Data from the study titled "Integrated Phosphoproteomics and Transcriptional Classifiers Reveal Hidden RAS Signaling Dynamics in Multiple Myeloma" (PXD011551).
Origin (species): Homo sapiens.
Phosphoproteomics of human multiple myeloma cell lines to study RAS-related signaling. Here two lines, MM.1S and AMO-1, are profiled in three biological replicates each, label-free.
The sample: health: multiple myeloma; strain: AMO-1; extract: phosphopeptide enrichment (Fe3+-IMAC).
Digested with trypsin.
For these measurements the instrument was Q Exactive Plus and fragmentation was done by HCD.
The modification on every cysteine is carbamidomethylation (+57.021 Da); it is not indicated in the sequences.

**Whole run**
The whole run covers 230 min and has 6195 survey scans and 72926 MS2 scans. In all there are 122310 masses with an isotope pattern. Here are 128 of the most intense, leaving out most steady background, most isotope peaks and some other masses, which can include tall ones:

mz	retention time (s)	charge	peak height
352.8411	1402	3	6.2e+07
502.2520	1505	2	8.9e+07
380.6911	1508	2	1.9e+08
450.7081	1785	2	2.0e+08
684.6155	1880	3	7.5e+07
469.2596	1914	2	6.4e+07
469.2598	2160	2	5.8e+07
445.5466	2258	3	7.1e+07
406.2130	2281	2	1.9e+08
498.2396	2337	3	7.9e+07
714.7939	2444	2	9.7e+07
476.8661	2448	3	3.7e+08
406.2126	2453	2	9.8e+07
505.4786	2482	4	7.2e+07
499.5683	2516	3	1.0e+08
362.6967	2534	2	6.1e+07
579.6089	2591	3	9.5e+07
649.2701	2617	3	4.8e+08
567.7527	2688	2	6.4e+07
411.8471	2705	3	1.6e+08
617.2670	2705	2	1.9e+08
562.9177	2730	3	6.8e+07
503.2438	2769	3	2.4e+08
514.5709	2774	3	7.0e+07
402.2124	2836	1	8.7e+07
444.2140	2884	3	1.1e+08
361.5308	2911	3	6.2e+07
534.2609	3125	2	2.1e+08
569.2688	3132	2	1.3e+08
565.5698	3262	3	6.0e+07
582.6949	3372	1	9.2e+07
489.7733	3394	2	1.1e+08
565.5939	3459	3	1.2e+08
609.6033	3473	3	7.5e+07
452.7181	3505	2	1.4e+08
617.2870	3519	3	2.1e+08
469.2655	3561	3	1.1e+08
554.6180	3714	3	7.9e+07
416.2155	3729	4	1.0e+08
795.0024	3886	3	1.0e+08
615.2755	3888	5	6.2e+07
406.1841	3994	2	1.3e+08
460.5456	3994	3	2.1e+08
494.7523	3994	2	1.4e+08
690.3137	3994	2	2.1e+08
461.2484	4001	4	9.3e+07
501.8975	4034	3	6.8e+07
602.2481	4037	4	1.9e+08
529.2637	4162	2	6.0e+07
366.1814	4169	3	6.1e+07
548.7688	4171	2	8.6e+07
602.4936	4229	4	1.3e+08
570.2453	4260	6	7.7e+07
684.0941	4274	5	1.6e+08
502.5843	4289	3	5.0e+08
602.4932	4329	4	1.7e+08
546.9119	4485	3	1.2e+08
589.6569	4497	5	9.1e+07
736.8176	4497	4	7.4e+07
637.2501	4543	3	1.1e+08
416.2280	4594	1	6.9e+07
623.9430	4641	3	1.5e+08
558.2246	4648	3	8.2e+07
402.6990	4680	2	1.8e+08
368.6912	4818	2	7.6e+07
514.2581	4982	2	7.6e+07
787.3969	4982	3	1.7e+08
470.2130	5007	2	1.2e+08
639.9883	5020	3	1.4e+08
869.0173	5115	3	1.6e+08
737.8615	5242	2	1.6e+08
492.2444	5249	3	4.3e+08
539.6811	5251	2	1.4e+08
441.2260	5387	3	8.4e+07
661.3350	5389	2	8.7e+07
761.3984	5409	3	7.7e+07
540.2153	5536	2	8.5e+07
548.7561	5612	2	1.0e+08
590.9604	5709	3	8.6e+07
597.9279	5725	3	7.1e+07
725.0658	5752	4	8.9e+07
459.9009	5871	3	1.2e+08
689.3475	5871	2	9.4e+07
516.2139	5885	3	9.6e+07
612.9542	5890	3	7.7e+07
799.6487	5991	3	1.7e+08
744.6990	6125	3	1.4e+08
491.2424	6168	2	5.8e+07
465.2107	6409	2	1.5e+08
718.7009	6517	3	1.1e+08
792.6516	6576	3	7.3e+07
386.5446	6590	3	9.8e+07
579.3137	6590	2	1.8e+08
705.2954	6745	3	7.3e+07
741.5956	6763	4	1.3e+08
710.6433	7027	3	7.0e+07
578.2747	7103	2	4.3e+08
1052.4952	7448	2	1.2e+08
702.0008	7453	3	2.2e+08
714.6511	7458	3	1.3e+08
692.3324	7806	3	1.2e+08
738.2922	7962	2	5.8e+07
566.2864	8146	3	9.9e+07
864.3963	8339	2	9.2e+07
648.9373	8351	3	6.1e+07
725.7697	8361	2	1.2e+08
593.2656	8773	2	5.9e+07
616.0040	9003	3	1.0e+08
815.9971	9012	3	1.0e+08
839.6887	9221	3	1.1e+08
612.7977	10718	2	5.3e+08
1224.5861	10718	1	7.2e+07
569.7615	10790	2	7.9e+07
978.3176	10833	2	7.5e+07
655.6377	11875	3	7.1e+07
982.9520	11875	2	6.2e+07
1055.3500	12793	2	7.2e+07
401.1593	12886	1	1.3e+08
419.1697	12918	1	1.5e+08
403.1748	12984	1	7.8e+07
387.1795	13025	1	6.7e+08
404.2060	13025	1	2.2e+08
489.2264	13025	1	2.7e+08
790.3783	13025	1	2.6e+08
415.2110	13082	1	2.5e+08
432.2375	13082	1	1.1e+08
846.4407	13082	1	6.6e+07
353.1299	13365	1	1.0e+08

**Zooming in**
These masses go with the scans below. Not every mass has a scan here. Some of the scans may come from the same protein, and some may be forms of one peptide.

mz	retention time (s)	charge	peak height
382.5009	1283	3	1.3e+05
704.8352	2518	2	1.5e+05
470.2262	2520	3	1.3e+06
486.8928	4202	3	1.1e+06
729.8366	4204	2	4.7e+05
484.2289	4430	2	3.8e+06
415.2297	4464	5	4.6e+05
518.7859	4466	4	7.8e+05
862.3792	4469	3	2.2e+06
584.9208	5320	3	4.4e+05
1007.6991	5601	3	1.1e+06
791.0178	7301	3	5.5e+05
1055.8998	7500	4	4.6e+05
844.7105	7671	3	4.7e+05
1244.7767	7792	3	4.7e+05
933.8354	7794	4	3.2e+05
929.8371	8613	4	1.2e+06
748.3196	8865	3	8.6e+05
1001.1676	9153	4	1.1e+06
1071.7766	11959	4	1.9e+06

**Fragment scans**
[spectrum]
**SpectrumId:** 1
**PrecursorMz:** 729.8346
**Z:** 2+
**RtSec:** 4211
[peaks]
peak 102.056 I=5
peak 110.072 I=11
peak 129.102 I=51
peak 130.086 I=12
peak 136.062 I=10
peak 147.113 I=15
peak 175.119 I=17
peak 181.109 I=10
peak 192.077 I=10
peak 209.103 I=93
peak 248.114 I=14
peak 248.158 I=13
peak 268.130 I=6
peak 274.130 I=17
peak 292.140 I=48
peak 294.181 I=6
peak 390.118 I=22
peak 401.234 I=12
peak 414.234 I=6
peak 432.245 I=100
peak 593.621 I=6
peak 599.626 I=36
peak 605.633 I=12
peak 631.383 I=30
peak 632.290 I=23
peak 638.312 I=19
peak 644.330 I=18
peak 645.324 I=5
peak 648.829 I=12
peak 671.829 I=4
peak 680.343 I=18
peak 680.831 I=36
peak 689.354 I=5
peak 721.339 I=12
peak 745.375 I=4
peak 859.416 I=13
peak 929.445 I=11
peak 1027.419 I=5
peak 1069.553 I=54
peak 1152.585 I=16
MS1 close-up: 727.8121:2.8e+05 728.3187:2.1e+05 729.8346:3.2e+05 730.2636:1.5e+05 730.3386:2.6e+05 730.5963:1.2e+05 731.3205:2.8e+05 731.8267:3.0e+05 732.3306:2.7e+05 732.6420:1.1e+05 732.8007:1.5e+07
Ion assignments: 147.11 (y1), 248.16 (y2), 432.25 (y4), 644.33 (y6), 745.38 (y7), 859.42 (y8), 1069.55 (y10), 209.10 (b2), 390.12 (b3), 1027.42 (b9), 129.10 (y1-H2O), 130.09 (y1-NH3), 414.23 (y4-H2O), 1152.59 (y11-H3PO4), 645.32 (y12-H3PO4^2), 292.14 (b3-H3PO4), 929.45 (b9-H3PO4), 181.11 (a2), 638.31 (int PLNTPD), 110.07 (immonium H)
Matches:
* AHT[Phospho]PLNTPDPSTK (confidence 0.99)
From: Histone-lysine N-methyltransferase SETD2 (SETD2, Q9BYW2)

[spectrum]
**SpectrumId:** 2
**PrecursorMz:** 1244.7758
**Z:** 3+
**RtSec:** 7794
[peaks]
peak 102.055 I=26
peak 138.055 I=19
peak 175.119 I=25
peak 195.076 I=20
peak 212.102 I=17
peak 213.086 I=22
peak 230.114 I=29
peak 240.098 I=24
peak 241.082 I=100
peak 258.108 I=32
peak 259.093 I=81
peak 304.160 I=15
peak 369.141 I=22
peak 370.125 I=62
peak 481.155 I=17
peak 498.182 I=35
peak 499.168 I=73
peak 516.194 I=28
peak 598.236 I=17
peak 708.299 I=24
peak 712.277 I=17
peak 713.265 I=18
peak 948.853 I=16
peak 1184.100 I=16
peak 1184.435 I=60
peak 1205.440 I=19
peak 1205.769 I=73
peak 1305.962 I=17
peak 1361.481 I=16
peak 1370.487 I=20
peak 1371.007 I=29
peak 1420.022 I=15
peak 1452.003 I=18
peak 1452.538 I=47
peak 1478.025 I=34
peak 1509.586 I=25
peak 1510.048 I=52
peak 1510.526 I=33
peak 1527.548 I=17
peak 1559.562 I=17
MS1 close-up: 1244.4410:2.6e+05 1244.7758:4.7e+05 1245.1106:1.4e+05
Ion assignments: 175.12 (y1), 304.16 (y2), 708.30 (y5), 713.27 (y11^2), 948.85 (y15^2), 258.11 (b2), 516.19 (b4), 1305.96 (y21-H3PO4^2), 1370.49 (y22-H3PO4^2), 1452.00 (y23-H3PO4^2), 240.10 (b2-H2O), 241.08 (b2-NH3), 369.14 (b3-H2O), 370.13 (b3-NH3), 498.18 (b4-H2O), 499.17 (b4-NH3), 598.24 (b5-NH3), 712.28 (b6-H2O), 230.11 (a2), 259.09 (int EE), 102.06 (immonium E)
Matches:
* QEEEVDYES[Phospho]EEEEEREGEENDDEDM[Oxidation]QEER at M+2 (confidence 0.85)
From: DNA-directed RNA polymerase I subunit RPA1 (POLR1A, O95602)

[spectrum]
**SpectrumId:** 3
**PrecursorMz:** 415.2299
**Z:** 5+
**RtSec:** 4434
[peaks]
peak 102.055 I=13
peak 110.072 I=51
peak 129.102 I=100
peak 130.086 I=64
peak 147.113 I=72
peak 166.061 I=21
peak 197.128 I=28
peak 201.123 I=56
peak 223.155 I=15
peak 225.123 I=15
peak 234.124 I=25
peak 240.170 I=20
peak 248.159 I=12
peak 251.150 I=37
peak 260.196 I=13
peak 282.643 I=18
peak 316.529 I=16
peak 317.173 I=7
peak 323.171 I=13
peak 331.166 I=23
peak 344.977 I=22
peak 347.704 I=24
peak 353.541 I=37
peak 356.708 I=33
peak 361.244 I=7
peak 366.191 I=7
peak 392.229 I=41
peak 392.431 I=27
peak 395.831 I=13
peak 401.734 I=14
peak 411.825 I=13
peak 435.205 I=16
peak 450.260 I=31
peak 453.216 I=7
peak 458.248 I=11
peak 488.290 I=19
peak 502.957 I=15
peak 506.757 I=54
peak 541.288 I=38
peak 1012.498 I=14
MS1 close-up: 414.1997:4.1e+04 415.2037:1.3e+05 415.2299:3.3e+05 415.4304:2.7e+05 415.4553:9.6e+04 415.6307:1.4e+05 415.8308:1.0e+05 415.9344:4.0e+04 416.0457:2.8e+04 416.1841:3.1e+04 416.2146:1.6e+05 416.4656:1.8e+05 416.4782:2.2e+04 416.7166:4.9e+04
Ion assignments: 147.11 (y1), 248.16 (y2), 361.24 (y3), 401.73 (y7^2), 450.26 (y8^2), 129.10 (b2^2), 130.09 (y1-NH3), 240.17 (b2-NH3), 488.29 (b9-NH3^2), 411.83 (precursor-NH3^5)
Matches:
* KKPNATRPVT[Phospho]PPRGMITK (confidence 0.75)
* KKPNAT[Phospho]RPVTPPRGMITK (confidence 0.15)
From: Serine/threonine-protein phosphatase PP1-gamma catalytic subunit (PPP1CC, P36873)

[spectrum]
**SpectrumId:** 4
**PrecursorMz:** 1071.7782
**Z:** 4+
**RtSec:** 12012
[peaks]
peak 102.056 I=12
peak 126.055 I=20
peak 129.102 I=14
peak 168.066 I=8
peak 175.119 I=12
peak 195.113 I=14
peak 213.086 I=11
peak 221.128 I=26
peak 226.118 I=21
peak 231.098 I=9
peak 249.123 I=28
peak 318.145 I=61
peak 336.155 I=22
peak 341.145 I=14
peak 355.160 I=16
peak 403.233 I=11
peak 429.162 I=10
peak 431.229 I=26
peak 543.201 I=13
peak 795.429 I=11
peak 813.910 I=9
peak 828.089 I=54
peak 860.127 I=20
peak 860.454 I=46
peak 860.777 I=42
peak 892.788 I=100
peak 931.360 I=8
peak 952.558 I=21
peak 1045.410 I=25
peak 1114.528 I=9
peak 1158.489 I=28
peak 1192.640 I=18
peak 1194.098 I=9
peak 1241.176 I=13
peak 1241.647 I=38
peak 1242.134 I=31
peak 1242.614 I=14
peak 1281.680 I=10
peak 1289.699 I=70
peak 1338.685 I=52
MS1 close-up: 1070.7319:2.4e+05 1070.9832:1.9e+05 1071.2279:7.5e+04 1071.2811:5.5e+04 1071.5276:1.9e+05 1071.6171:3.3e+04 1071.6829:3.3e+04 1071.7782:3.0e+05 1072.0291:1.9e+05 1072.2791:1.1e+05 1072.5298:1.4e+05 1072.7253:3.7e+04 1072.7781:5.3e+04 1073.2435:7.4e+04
Ion assignments: 175.12 (y1), 952.56 (y9), 828.09 (y22^3), 1338.69 (y24^2), 892.79 (y24^3), 249.12 (b2), 336.16 (b3), 1192.64 (y22-H3PO4^2), 1241.18 (y23-H3PO4^2), 1289.70 (y24-H3PO4^2), 318.15 (b3-H2O), 431.23 (b4-H2O), 221.13 (a2), 195.11 (int PP), 213.09 (int TE-H2O), 226.12 (int PQ), 231.10 (int TE), 341.15 (int PQD), 543.20 (int PQDSD), 102.06 (immonium E)
Matches:
* TFSIPQDSDSATENIPPPPVSNLEVNQERS[Phospho]PQPAAVLTR at M+2 (confidence 0.40)
* TFSIPQDSDSATENIPPPPVS[Phospho]NLEVNQERSPQPAAVLTR at M+2 (confidence 0.15)
From: Zinc finger and BTB domain-containing protein 38 (ZBTB38, Q8NAP3), if the peptide is right

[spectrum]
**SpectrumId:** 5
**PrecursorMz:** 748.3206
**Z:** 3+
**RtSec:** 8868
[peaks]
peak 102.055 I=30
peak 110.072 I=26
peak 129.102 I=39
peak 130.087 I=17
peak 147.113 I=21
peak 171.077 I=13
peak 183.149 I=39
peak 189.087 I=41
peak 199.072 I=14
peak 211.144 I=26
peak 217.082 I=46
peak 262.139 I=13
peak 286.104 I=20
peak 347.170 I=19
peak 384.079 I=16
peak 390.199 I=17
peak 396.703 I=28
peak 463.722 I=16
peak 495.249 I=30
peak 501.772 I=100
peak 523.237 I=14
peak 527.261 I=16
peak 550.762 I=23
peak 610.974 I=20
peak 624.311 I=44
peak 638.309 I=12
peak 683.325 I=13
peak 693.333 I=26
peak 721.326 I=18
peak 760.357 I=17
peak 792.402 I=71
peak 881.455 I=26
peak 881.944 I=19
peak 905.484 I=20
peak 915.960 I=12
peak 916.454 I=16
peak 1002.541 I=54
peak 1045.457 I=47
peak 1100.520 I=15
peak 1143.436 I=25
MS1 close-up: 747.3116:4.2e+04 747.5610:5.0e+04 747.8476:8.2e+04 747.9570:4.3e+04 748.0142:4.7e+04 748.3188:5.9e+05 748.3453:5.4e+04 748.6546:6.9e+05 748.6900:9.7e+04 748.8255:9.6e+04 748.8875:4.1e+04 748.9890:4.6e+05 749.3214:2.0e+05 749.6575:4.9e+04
Ion assignments: 147.11 (y1), 262.14 (y2), 390.20 (y3), 527.26 (y4), 624.31 (y5), 1100.52 (y9), 550.76 (y9^2), 217.08 (b2), 384.08 (b3), 1143.44 (b9), 129.10 (y1-H2O), 130.09 (y1-NH3), 693.33 (y6-H3PO4), 347.17 (y6-H3PO4^2), 792.40 (y7-H3PO4), 396.70 (y7-H3PO4^2), 905.48 (y8-H3PO4), 1002.54 (y9-H3PO4), 501.77 (y9-H3PO4^2), 721.33 (y12-H2O^2), 881.46 (y15-H3PO4^2), 199.07 (b2-H2O), 286.10 (b3-H3PO4), 1045.46 (b9-H3PO4), 523.24 (b9-H3PO4^2), 189.09 (a2), 183.15 (int PL-CO), 211.14 (int PL), 102.06 (immonium E), 110.07 (immonium H)
Matches:
* SES[Phospho]PFRETEPLVS[Phospho]PHQDK (confidence 0.95)
From: Histone-lysine N-methyltransferase SETD2 (SETD2, Q9BYW2)

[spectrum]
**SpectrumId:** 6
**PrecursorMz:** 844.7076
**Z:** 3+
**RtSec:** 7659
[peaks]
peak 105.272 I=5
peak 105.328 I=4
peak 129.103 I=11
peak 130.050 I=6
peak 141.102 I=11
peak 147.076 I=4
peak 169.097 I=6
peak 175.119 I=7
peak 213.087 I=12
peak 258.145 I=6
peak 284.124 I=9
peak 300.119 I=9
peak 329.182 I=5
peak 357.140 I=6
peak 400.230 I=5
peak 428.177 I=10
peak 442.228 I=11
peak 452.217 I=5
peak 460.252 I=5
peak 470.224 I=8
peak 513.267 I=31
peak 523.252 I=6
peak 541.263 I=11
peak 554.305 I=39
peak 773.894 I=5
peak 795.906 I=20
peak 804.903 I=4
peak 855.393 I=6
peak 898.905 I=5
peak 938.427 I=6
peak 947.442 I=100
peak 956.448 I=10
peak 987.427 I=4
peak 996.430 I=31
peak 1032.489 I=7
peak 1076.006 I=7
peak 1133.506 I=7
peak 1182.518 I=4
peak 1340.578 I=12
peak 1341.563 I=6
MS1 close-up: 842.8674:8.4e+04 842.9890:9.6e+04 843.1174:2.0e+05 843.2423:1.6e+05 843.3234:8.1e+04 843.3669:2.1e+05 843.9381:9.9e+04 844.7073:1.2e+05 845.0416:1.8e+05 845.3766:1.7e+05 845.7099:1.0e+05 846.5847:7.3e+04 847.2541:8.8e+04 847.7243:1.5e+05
Ion assignments: 175.12 (y1), 400.23 (y4), 554.31 (y6), 996.43 (y21^2), 1182.52 (y25^2), 169.10 (b2), 284.12 (b3), 428.18 (b5), 541.26 (b6), 855.39 (y19-H3PO4^2), 947.44 (y21-H3PO4^2), 987.43 (y21-H2O^2), 1032.49 (y23-H3PO4^2), 1076.01 (y24-H3PO4^2), 523.25 (b6-H2O), 141.10 (a2), 513.27 (a6), 213.09 (int PD), 258.15 (int SGL), 300.12 (int PDS), 357.14 (int PDSG), 470.22 (int PDSGL)
Matches:
* APDSGLPSGGGGRPGCAYPGS[Phospho]PGPGAR (confidence 0.90)
From: F-box only protein 46 (FBXO46, Q6PJ61)

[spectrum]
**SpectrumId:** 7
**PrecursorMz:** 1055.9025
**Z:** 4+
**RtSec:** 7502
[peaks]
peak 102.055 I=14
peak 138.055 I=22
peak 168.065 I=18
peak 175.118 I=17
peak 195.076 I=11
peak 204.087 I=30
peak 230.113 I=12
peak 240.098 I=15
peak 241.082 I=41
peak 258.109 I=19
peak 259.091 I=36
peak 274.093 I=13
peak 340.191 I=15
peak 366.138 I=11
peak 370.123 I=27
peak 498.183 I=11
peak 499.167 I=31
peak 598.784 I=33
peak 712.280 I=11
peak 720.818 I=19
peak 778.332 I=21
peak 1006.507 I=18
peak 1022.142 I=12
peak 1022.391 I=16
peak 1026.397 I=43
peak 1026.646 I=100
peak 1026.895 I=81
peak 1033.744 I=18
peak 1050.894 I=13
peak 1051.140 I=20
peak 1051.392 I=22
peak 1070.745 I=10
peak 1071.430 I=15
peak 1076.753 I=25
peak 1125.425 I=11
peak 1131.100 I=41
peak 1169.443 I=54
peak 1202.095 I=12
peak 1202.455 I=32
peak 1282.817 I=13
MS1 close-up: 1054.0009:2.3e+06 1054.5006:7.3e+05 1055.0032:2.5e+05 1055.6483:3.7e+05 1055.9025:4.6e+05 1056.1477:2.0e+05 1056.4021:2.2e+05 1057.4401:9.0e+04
Ion assignments: 175.12 (y1), 340.19 (y5^2), 598.78 (y9^2), 720.82 (y11^2), 778.33 (y12^2), 258.11 (b2), 1022.39 (b8), 240.10 (b2-H2O), 241.08 (b2-NH3), 370.12 (b3-NH3), 498.18 (b4-H2O), 499.17 (b4-NH3), 712.28 (b6-H2O), 230.11 (a2), 1050.89 (precursor-H2O^4), 1051.14 (precursor-NH3^4), 102.06 (immonium E), 1051.39 (precursor-NH3^4 13C)
Matches:
* QEEEVDYES[Phospho]EEEEEREGEENDDEDMQEERNPHR at M+2 (confidence 0.80)
From: DNA-directed RNA polymerase I subunit RPA1 (POLR1A, O95602), if the peptide is right

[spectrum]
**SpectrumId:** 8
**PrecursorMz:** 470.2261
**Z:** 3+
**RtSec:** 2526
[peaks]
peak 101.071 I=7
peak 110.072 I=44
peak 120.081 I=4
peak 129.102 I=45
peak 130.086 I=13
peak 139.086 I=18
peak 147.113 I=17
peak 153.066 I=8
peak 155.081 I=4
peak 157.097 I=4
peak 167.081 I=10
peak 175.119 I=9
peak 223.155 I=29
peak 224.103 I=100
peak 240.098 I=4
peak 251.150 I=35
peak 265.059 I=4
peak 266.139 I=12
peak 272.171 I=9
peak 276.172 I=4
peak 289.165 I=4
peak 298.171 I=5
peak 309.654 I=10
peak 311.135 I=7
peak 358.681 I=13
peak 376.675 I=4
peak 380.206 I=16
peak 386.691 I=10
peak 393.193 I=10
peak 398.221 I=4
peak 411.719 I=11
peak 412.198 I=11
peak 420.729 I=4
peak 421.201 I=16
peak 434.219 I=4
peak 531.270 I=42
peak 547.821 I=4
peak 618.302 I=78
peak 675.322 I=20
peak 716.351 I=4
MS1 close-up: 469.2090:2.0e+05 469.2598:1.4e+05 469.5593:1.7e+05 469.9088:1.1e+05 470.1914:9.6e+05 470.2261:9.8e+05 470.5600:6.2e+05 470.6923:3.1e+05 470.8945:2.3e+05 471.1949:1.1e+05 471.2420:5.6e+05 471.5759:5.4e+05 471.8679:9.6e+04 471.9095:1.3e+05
Ion assignments: 147.11 (y1), 716.35 (y6), 358.68 (y6^2), 251.15 (b2), 398.22 (b3), 129.10 (y1-H2O), 130.09 (y1-NH3), 393.19 (y7-H3PO4^2), 380.21 (b3-H2O), 298.17 (b5-H3PO4^2), 223.16 (a2), 101.07 (immonium Q), 110.07 (immonium H), 120.08 (immonium F)
Matches:
* HLFKS[Phospho]PSQQEK (confidence 0.99)
From: Zinc finger and BTB domain-containing protein 38 (ZBTB38, Q8NAP3)

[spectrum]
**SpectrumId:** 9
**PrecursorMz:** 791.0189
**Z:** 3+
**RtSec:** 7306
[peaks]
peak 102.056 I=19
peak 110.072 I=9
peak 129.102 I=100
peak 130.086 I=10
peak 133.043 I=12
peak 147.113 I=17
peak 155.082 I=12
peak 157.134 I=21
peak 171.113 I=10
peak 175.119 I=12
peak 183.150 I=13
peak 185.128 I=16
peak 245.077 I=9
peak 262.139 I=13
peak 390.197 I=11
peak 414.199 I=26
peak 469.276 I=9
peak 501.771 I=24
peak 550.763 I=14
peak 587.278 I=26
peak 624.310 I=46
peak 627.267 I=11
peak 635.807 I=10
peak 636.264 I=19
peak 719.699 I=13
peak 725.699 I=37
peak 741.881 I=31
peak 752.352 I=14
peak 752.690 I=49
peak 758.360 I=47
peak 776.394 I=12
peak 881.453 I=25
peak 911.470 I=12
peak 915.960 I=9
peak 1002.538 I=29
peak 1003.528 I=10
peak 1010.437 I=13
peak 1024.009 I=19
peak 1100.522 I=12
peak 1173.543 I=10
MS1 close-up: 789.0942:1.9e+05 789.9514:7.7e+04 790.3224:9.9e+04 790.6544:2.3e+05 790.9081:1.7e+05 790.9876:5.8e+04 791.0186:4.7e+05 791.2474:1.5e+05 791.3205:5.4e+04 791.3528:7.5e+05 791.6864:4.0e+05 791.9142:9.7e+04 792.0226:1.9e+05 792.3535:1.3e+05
Against scan 5, the neutral mass is about 128.09 Da heavier. Shared peaks include scan 5's y1, y2, y3, y5, y9 and y9^2.
Ion assignments: 147.11 (y1), 262.14 (y2), 390.20 (y3), 624.31 (y5), 1100.52 (y9), 550.76 (y9^2), 636.26 (b10^2), 129.10 (y1-H2O), 130.09 (y1-NH3), 1002.54 (y9-H3PO4), 501.77 (y9-H3PO4^2), 881.45 (y15-H3PO4^2), 414.20 (b4-H3PO4), 1173.54 (b10-H3PO4), 587.28 (b10-H3PO4^2), 627.27 (b10-H2O^2), 635.81 (b11-H3PO4^2), 741.88 (b13-H3PO4^2), 758.36 (precursor-H3PO4^3), 102.06 (immonium E), 110.07 (immonium H)
Matches:
* KSES[Phospho]PFRETEPLVS[Phospho]PHQDK (confidence 0.75)
* KS[Phospho]ESPFRETEPLVS[Phospho]PHQDK (confidence 0.15)
From: Histone-lysine N-methyltransferase SETD2 (SETD2, Q9BYW2)

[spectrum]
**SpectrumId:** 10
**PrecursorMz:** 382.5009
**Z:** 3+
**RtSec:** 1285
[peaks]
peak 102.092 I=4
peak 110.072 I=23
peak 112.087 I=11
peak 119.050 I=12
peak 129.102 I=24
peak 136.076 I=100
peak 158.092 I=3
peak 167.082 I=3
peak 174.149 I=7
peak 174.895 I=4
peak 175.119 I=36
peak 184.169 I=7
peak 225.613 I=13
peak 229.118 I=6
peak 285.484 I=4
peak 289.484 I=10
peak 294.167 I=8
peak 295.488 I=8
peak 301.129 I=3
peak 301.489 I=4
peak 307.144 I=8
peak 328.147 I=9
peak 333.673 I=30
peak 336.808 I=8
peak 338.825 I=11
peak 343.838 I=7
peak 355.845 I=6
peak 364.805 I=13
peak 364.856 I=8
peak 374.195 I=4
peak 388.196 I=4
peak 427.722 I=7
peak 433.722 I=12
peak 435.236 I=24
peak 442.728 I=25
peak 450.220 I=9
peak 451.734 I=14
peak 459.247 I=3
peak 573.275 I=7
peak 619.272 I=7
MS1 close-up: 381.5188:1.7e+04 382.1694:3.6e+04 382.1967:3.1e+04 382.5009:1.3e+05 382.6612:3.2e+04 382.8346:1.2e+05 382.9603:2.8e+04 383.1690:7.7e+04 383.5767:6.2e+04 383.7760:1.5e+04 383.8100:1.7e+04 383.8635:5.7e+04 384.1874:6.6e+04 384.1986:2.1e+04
Ion assignments: 175.12 (y1), 435.24 (y3), 328.15 (y7^3), 301.13 (b2), 229.12 (b3^2), 158.09 (y1-NH3), 374.20 (y6-H3PO4^2), 442.73 (y7-H3PO4^2), 307.14 (b5-H3PO4^2), 294.17 (int HR), 110.07 (immonium H), 112.09 (immonium R-NH3), 136.08 (immonium Y)
Matches:
* YHRSS[Phospho]PYR (confidence 0.80)
* YHRS[Phospho]SPYR (confidence 0.15)
From: Histone-lysine N-methyltransferase SETD2 (SETD2, Q9BYW2)

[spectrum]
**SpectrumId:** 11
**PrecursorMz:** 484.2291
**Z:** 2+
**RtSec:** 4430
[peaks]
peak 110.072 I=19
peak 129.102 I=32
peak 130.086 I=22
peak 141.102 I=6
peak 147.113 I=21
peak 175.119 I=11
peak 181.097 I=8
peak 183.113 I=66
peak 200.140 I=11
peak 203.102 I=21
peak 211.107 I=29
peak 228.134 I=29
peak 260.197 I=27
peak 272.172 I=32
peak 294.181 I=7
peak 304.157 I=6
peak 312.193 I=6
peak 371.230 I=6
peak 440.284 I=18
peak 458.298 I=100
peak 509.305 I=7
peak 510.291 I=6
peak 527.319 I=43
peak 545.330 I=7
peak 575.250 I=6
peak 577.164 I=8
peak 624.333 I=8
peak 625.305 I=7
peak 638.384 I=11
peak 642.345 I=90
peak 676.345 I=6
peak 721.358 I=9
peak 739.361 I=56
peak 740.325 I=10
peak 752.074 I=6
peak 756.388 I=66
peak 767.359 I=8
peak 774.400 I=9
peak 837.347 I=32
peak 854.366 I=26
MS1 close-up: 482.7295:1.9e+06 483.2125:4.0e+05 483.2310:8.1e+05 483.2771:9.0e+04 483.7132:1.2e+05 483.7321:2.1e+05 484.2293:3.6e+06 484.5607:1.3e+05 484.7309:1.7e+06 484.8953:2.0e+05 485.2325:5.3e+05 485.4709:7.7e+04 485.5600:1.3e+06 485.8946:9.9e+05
Ion assignments: 147.11 (y1), 260.20 (y2), 458.30 (y4), 740.33 (y6), 854.37 (y7), 228.13 (b2), 129.10 (y1-H2O), 130.09 (y1-NH3), 440.28 (y4-H2O), 527.32 (y5-H3PO4), 642.35 (y6-H3PO4), 756.39 (y7-H3PO4), 837.35 (y7-NH3), 211.11 (b2-NH3), 200.14 (a2), 294.18 (int PTL-H2O), 312.19 (int PTL)
Matches:
* LNDS[Phospho]PTLK (confidence 0.98)
From: Histone-lysine N-methyltransferase SETD2 (SETD2, Q9BYW2)

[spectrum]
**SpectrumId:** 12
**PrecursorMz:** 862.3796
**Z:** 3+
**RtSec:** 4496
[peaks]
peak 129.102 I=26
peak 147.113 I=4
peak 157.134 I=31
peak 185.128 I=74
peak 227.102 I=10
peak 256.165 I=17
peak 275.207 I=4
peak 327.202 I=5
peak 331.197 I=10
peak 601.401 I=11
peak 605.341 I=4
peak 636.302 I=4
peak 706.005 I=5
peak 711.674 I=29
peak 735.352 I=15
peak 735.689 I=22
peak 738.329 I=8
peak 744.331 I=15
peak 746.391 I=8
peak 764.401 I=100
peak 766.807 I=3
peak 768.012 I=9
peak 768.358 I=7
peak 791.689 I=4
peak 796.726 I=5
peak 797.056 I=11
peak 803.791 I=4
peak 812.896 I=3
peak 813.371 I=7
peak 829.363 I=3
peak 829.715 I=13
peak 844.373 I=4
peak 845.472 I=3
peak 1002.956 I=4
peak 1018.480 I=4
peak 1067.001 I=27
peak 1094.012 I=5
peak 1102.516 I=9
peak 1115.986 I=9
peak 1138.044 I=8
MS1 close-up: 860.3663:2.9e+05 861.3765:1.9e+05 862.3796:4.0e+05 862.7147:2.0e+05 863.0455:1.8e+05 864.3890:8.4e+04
Ion assignments: none made
Matches: no confident match

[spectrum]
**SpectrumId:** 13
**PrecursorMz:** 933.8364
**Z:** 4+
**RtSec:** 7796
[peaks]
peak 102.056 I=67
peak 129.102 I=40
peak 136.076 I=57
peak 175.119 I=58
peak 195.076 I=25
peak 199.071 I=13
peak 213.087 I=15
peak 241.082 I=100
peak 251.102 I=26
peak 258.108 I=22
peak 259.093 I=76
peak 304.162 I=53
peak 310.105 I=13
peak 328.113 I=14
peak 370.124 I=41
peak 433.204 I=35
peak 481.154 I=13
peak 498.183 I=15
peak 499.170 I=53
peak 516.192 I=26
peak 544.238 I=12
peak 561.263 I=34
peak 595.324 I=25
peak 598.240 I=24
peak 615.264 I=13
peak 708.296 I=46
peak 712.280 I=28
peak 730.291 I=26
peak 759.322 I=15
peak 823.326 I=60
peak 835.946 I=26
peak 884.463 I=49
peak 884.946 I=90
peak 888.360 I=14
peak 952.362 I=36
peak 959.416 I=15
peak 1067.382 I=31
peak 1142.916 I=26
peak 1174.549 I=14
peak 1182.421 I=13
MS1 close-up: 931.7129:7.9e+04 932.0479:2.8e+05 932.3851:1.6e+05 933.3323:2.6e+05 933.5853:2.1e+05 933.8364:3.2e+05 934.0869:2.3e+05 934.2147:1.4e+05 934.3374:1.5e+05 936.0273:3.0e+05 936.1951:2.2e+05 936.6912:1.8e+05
Ion assignments: 175.12 (y1), 304.16 (y2), 433.20 (y3), 561.26 (y4), 708.30 (y5), 823.33 (y6), 952.36 (y7), 1067.38 (y8), 1182.42 (y9), 258.11 (b2), 516.19 (b4), 615.26 (b5), 730.29 (b6), 544.24 (y4-NH3), 759.32 (y6-CH4SO), 241.08 (b2-NH3), 370.12 (b3-NH3), 498.18 (b4-H2O), 499.17 (b4-NH3), 598.24 (b5-NH3), 712.28 (b6-H2O), 259.09 (int EE), 102.06 (immonium E), 136.08 (immonium Y)
Matches:
* QEEEVDYES[Phospho]EEEEEREGEENDDEDM[Oxidation]QEER at M+2 (confidence 0.60)
* QEEEVDYES[Phospho]EEEEEREGEEN[Deamidated]DDEDM[Oxidation]QEER at M+1 (confidence 0.25)
From: DNA-directed RNA polymerase I subunit RPA1 (POLR1A, O95602)

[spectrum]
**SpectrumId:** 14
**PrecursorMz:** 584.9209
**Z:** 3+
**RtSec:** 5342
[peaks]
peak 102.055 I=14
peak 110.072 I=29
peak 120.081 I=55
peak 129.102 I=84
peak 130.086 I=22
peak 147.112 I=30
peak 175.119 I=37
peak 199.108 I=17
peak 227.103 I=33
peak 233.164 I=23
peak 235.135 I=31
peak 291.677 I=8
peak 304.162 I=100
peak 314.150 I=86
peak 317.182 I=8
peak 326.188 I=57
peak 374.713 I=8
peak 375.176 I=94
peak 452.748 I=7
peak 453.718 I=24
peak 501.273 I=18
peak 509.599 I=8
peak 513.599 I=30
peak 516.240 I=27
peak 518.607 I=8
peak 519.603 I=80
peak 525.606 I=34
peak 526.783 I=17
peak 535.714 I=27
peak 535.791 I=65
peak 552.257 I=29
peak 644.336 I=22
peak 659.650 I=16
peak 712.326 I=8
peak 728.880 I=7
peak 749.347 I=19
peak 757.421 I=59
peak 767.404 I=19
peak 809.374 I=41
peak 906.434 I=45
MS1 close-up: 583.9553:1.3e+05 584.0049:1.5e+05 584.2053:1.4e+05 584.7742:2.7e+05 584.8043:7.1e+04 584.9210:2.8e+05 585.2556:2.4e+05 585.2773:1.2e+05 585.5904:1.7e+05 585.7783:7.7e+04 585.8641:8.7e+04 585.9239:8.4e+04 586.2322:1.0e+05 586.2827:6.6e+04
Ion assignments: 175.12 (y1), 304.16 (y2), 712.33 (y6), 809.37 (y7), 906.43 (y8), 453.72 (y8^2), 235.14 (b4-H3PO4^2), 291.68 (b5-H3PO4^2), 749.35 (b6-H3PO4), 375.18 (b6-H3PO4^2), 552.26 (precursor-H3PO4^3), 102.06 (immonium E)
Matches:
* RRSS[Phospho]LS[Phospho]PPSSAYER (confidence 0.60)
* RRS[Phospho]SLS[Phospho]PPSSAYER (confidence 0.40)
From: Histone-lysine N-methyltransferase SETD2 (SETD2, Q9BYW2)

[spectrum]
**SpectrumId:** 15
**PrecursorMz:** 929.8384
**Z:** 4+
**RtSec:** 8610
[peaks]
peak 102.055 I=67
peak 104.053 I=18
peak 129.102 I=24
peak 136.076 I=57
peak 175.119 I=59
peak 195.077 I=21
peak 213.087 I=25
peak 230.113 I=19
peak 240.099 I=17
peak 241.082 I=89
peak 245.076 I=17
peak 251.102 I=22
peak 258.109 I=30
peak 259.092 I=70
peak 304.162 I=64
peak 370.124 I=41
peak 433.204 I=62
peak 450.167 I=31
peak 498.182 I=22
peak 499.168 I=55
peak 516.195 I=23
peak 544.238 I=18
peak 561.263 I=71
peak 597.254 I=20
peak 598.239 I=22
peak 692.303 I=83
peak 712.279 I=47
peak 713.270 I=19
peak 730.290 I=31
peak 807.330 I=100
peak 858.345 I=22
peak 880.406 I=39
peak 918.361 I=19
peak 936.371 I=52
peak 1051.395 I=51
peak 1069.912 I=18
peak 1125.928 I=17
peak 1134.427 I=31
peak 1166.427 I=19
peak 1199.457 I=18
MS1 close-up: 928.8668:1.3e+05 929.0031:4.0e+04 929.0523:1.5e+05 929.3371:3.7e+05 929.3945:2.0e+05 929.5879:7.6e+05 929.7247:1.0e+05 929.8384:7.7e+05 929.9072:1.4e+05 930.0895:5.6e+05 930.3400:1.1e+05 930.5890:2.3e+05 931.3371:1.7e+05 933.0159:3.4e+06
Ion assignments: 175.12 (y1), 304.16 (y2), 433.20 (y3), 561.26 (y4), 692.30 (y5), 807.33 (y6), 936.37 (y7), 1051.40 (y8), 1166.43 (y9), 1069.91 (y17^2), 1134.43 (y18^2), 258.11 (b2), 516.20 (b4), 730.29 (b6), 544.24 (y4-NH3), 918.36 (y7-H2O), 240.10 (b2-H2O), 241.08 (b2-NH3), 370.12 (b3-NH3), 498.18 (b4-H2O), 499.17 (b4-NH3), 597.25 (b5-H2O), 598.24 (b5-NH3), 712.28 (b6-H2O), 230.11 (a2), 245.08 (int DE), 259.09 (int EE), 102.06 (immonium E), 104.05 (immonium M), 136.08 (immonium Y)
Matches:
* QEEEVDYES[Phospho]EEEEEREGEENDDEDMQEER at M+2 (confidence 0.99)
From: DNA-directed RNA polymerase I subunit RPA1 (POLR1A, O95602)

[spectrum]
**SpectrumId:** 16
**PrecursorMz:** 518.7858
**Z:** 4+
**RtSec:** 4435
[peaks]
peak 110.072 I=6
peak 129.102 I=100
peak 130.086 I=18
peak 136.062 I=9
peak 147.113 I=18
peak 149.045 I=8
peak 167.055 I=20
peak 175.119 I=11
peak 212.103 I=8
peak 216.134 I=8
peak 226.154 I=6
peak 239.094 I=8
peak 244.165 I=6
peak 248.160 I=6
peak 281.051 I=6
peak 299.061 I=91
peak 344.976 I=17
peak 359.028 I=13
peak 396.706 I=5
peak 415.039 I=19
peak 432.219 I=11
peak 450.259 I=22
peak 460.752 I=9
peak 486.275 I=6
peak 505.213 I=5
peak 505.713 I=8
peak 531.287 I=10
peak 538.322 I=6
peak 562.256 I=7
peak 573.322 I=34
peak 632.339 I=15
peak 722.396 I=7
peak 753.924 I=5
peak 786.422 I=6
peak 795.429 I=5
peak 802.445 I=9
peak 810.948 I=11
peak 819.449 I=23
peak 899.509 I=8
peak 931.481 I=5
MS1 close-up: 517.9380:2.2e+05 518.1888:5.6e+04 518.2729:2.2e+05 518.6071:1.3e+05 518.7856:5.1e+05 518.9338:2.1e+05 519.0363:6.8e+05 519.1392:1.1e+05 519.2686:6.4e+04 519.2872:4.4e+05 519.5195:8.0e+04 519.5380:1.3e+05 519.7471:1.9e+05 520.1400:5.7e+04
Ion assignments: 147.11 (y1), 248.16 (y2), 899.51 (y8), 450.26 (y8^2), 129.10 (b2^2), 130.09 (y1-NH3), 531.29 (y5-H2O), 753.92 (y14-H3PO4^2), 810.95 (y15-H3PO4^2), 538.32 (b10-H3PO4^2)
Matches:
* KKPNATRPVT[Phospho]PPRGMITK (confidence 0.65)
* KKPNAT[Phospho]RPVTPPRGMITK (confidence 0.20)
From: Serine/threonine-protein phosphatase PP1-gamma catalytic subunit (PPP1CC, P36873)

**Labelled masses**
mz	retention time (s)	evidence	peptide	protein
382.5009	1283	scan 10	YHRSS[Phospho]PYR (site uncertain)	SETD2
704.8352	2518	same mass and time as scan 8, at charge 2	HLFKS[Phospho]PSQQEK	ZBTB38
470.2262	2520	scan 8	HLFKS[Phospho]PSQQEK	ZBTB38
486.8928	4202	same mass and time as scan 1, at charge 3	AHT[Phospho]PLNTPDPSTK	SETD2
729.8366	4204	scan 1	AHT[Phospho]PLNTPDPSTK	SETD2
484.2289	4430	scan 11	LNDS[Phospho]PTLK	SETD2
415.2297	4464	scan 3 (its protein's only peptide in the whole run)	KKPNATRPVT[Phospho]PPRGMITK (site uncertain)	PPP1CC (rests on one peptide)
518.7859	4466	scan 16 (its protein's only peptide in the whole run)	KKPNATRPVT[Phospho]PPRGMITK (site uncertain)	PPP1CC (rests on one peptide)
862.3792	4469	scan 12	unknown	-
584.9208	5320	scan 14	RRSS[Phospho]LS[Phospho]PPSSAYER (site uncertain)	SETD2
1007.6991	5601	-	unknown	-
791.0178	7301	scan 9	KSES[Phospho]PFRETEPLVS[Phospho]PHQDK (site uncertain)	SETD2
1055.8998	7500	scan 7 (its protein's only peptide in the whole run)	QEEEVDYES[Phospho]EEEEEREGEENDDEDMQEERNPHR at M+2 (uncertain)	POLR1A, if the peptide is right (rests on one peptide)
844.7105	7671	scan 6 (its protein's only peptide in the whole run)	APDSGLPSGGGGRPGCAYPGS[Phospho]PGPGAR	FBXO46 (rests on one peptide)
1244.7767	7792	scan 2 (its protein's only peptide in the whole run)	QEEEVDYES[Phospho]EEEEEREGEENDDEDM[Oxidation]QEER at M+2	POLR1A (rests on one peptide)
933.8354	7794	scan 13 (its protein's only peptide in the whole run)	QEEEVDYES[Phospho]EEEEEREGEENDDEDM[Oxidation]QEER at M+2 (uncertain)	POLR1A (rests on one peptide)
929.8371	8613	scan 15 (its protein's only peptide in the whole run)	QEEEVDYES[Phospho]EEEEEREGEENDDEDMQEER at M+2	POLR1A (rests on one peptide)
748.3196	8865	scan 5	SES[Phospho]PFRETEPLVS[Phospho]PHQDK	SETD2
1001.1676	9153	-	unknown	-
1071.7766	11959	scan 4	TFSIPQDSDSATENIPPPPVSNLEVNQERS[Phospho]PQPAAVLTR at M+2 (only a guess)	ZBTB38, if the peptide is right

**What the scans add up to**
- Scans 1, 5, 9, 10, 11 and 14: 6 peptides of Histone-lysine N-methyltransferase SETD2 (SETD2, Q9BYW2). These scans cover residues 434-441, 621-628, 741-759, 1851-1863 and 2077-2090 of its 2564 residues.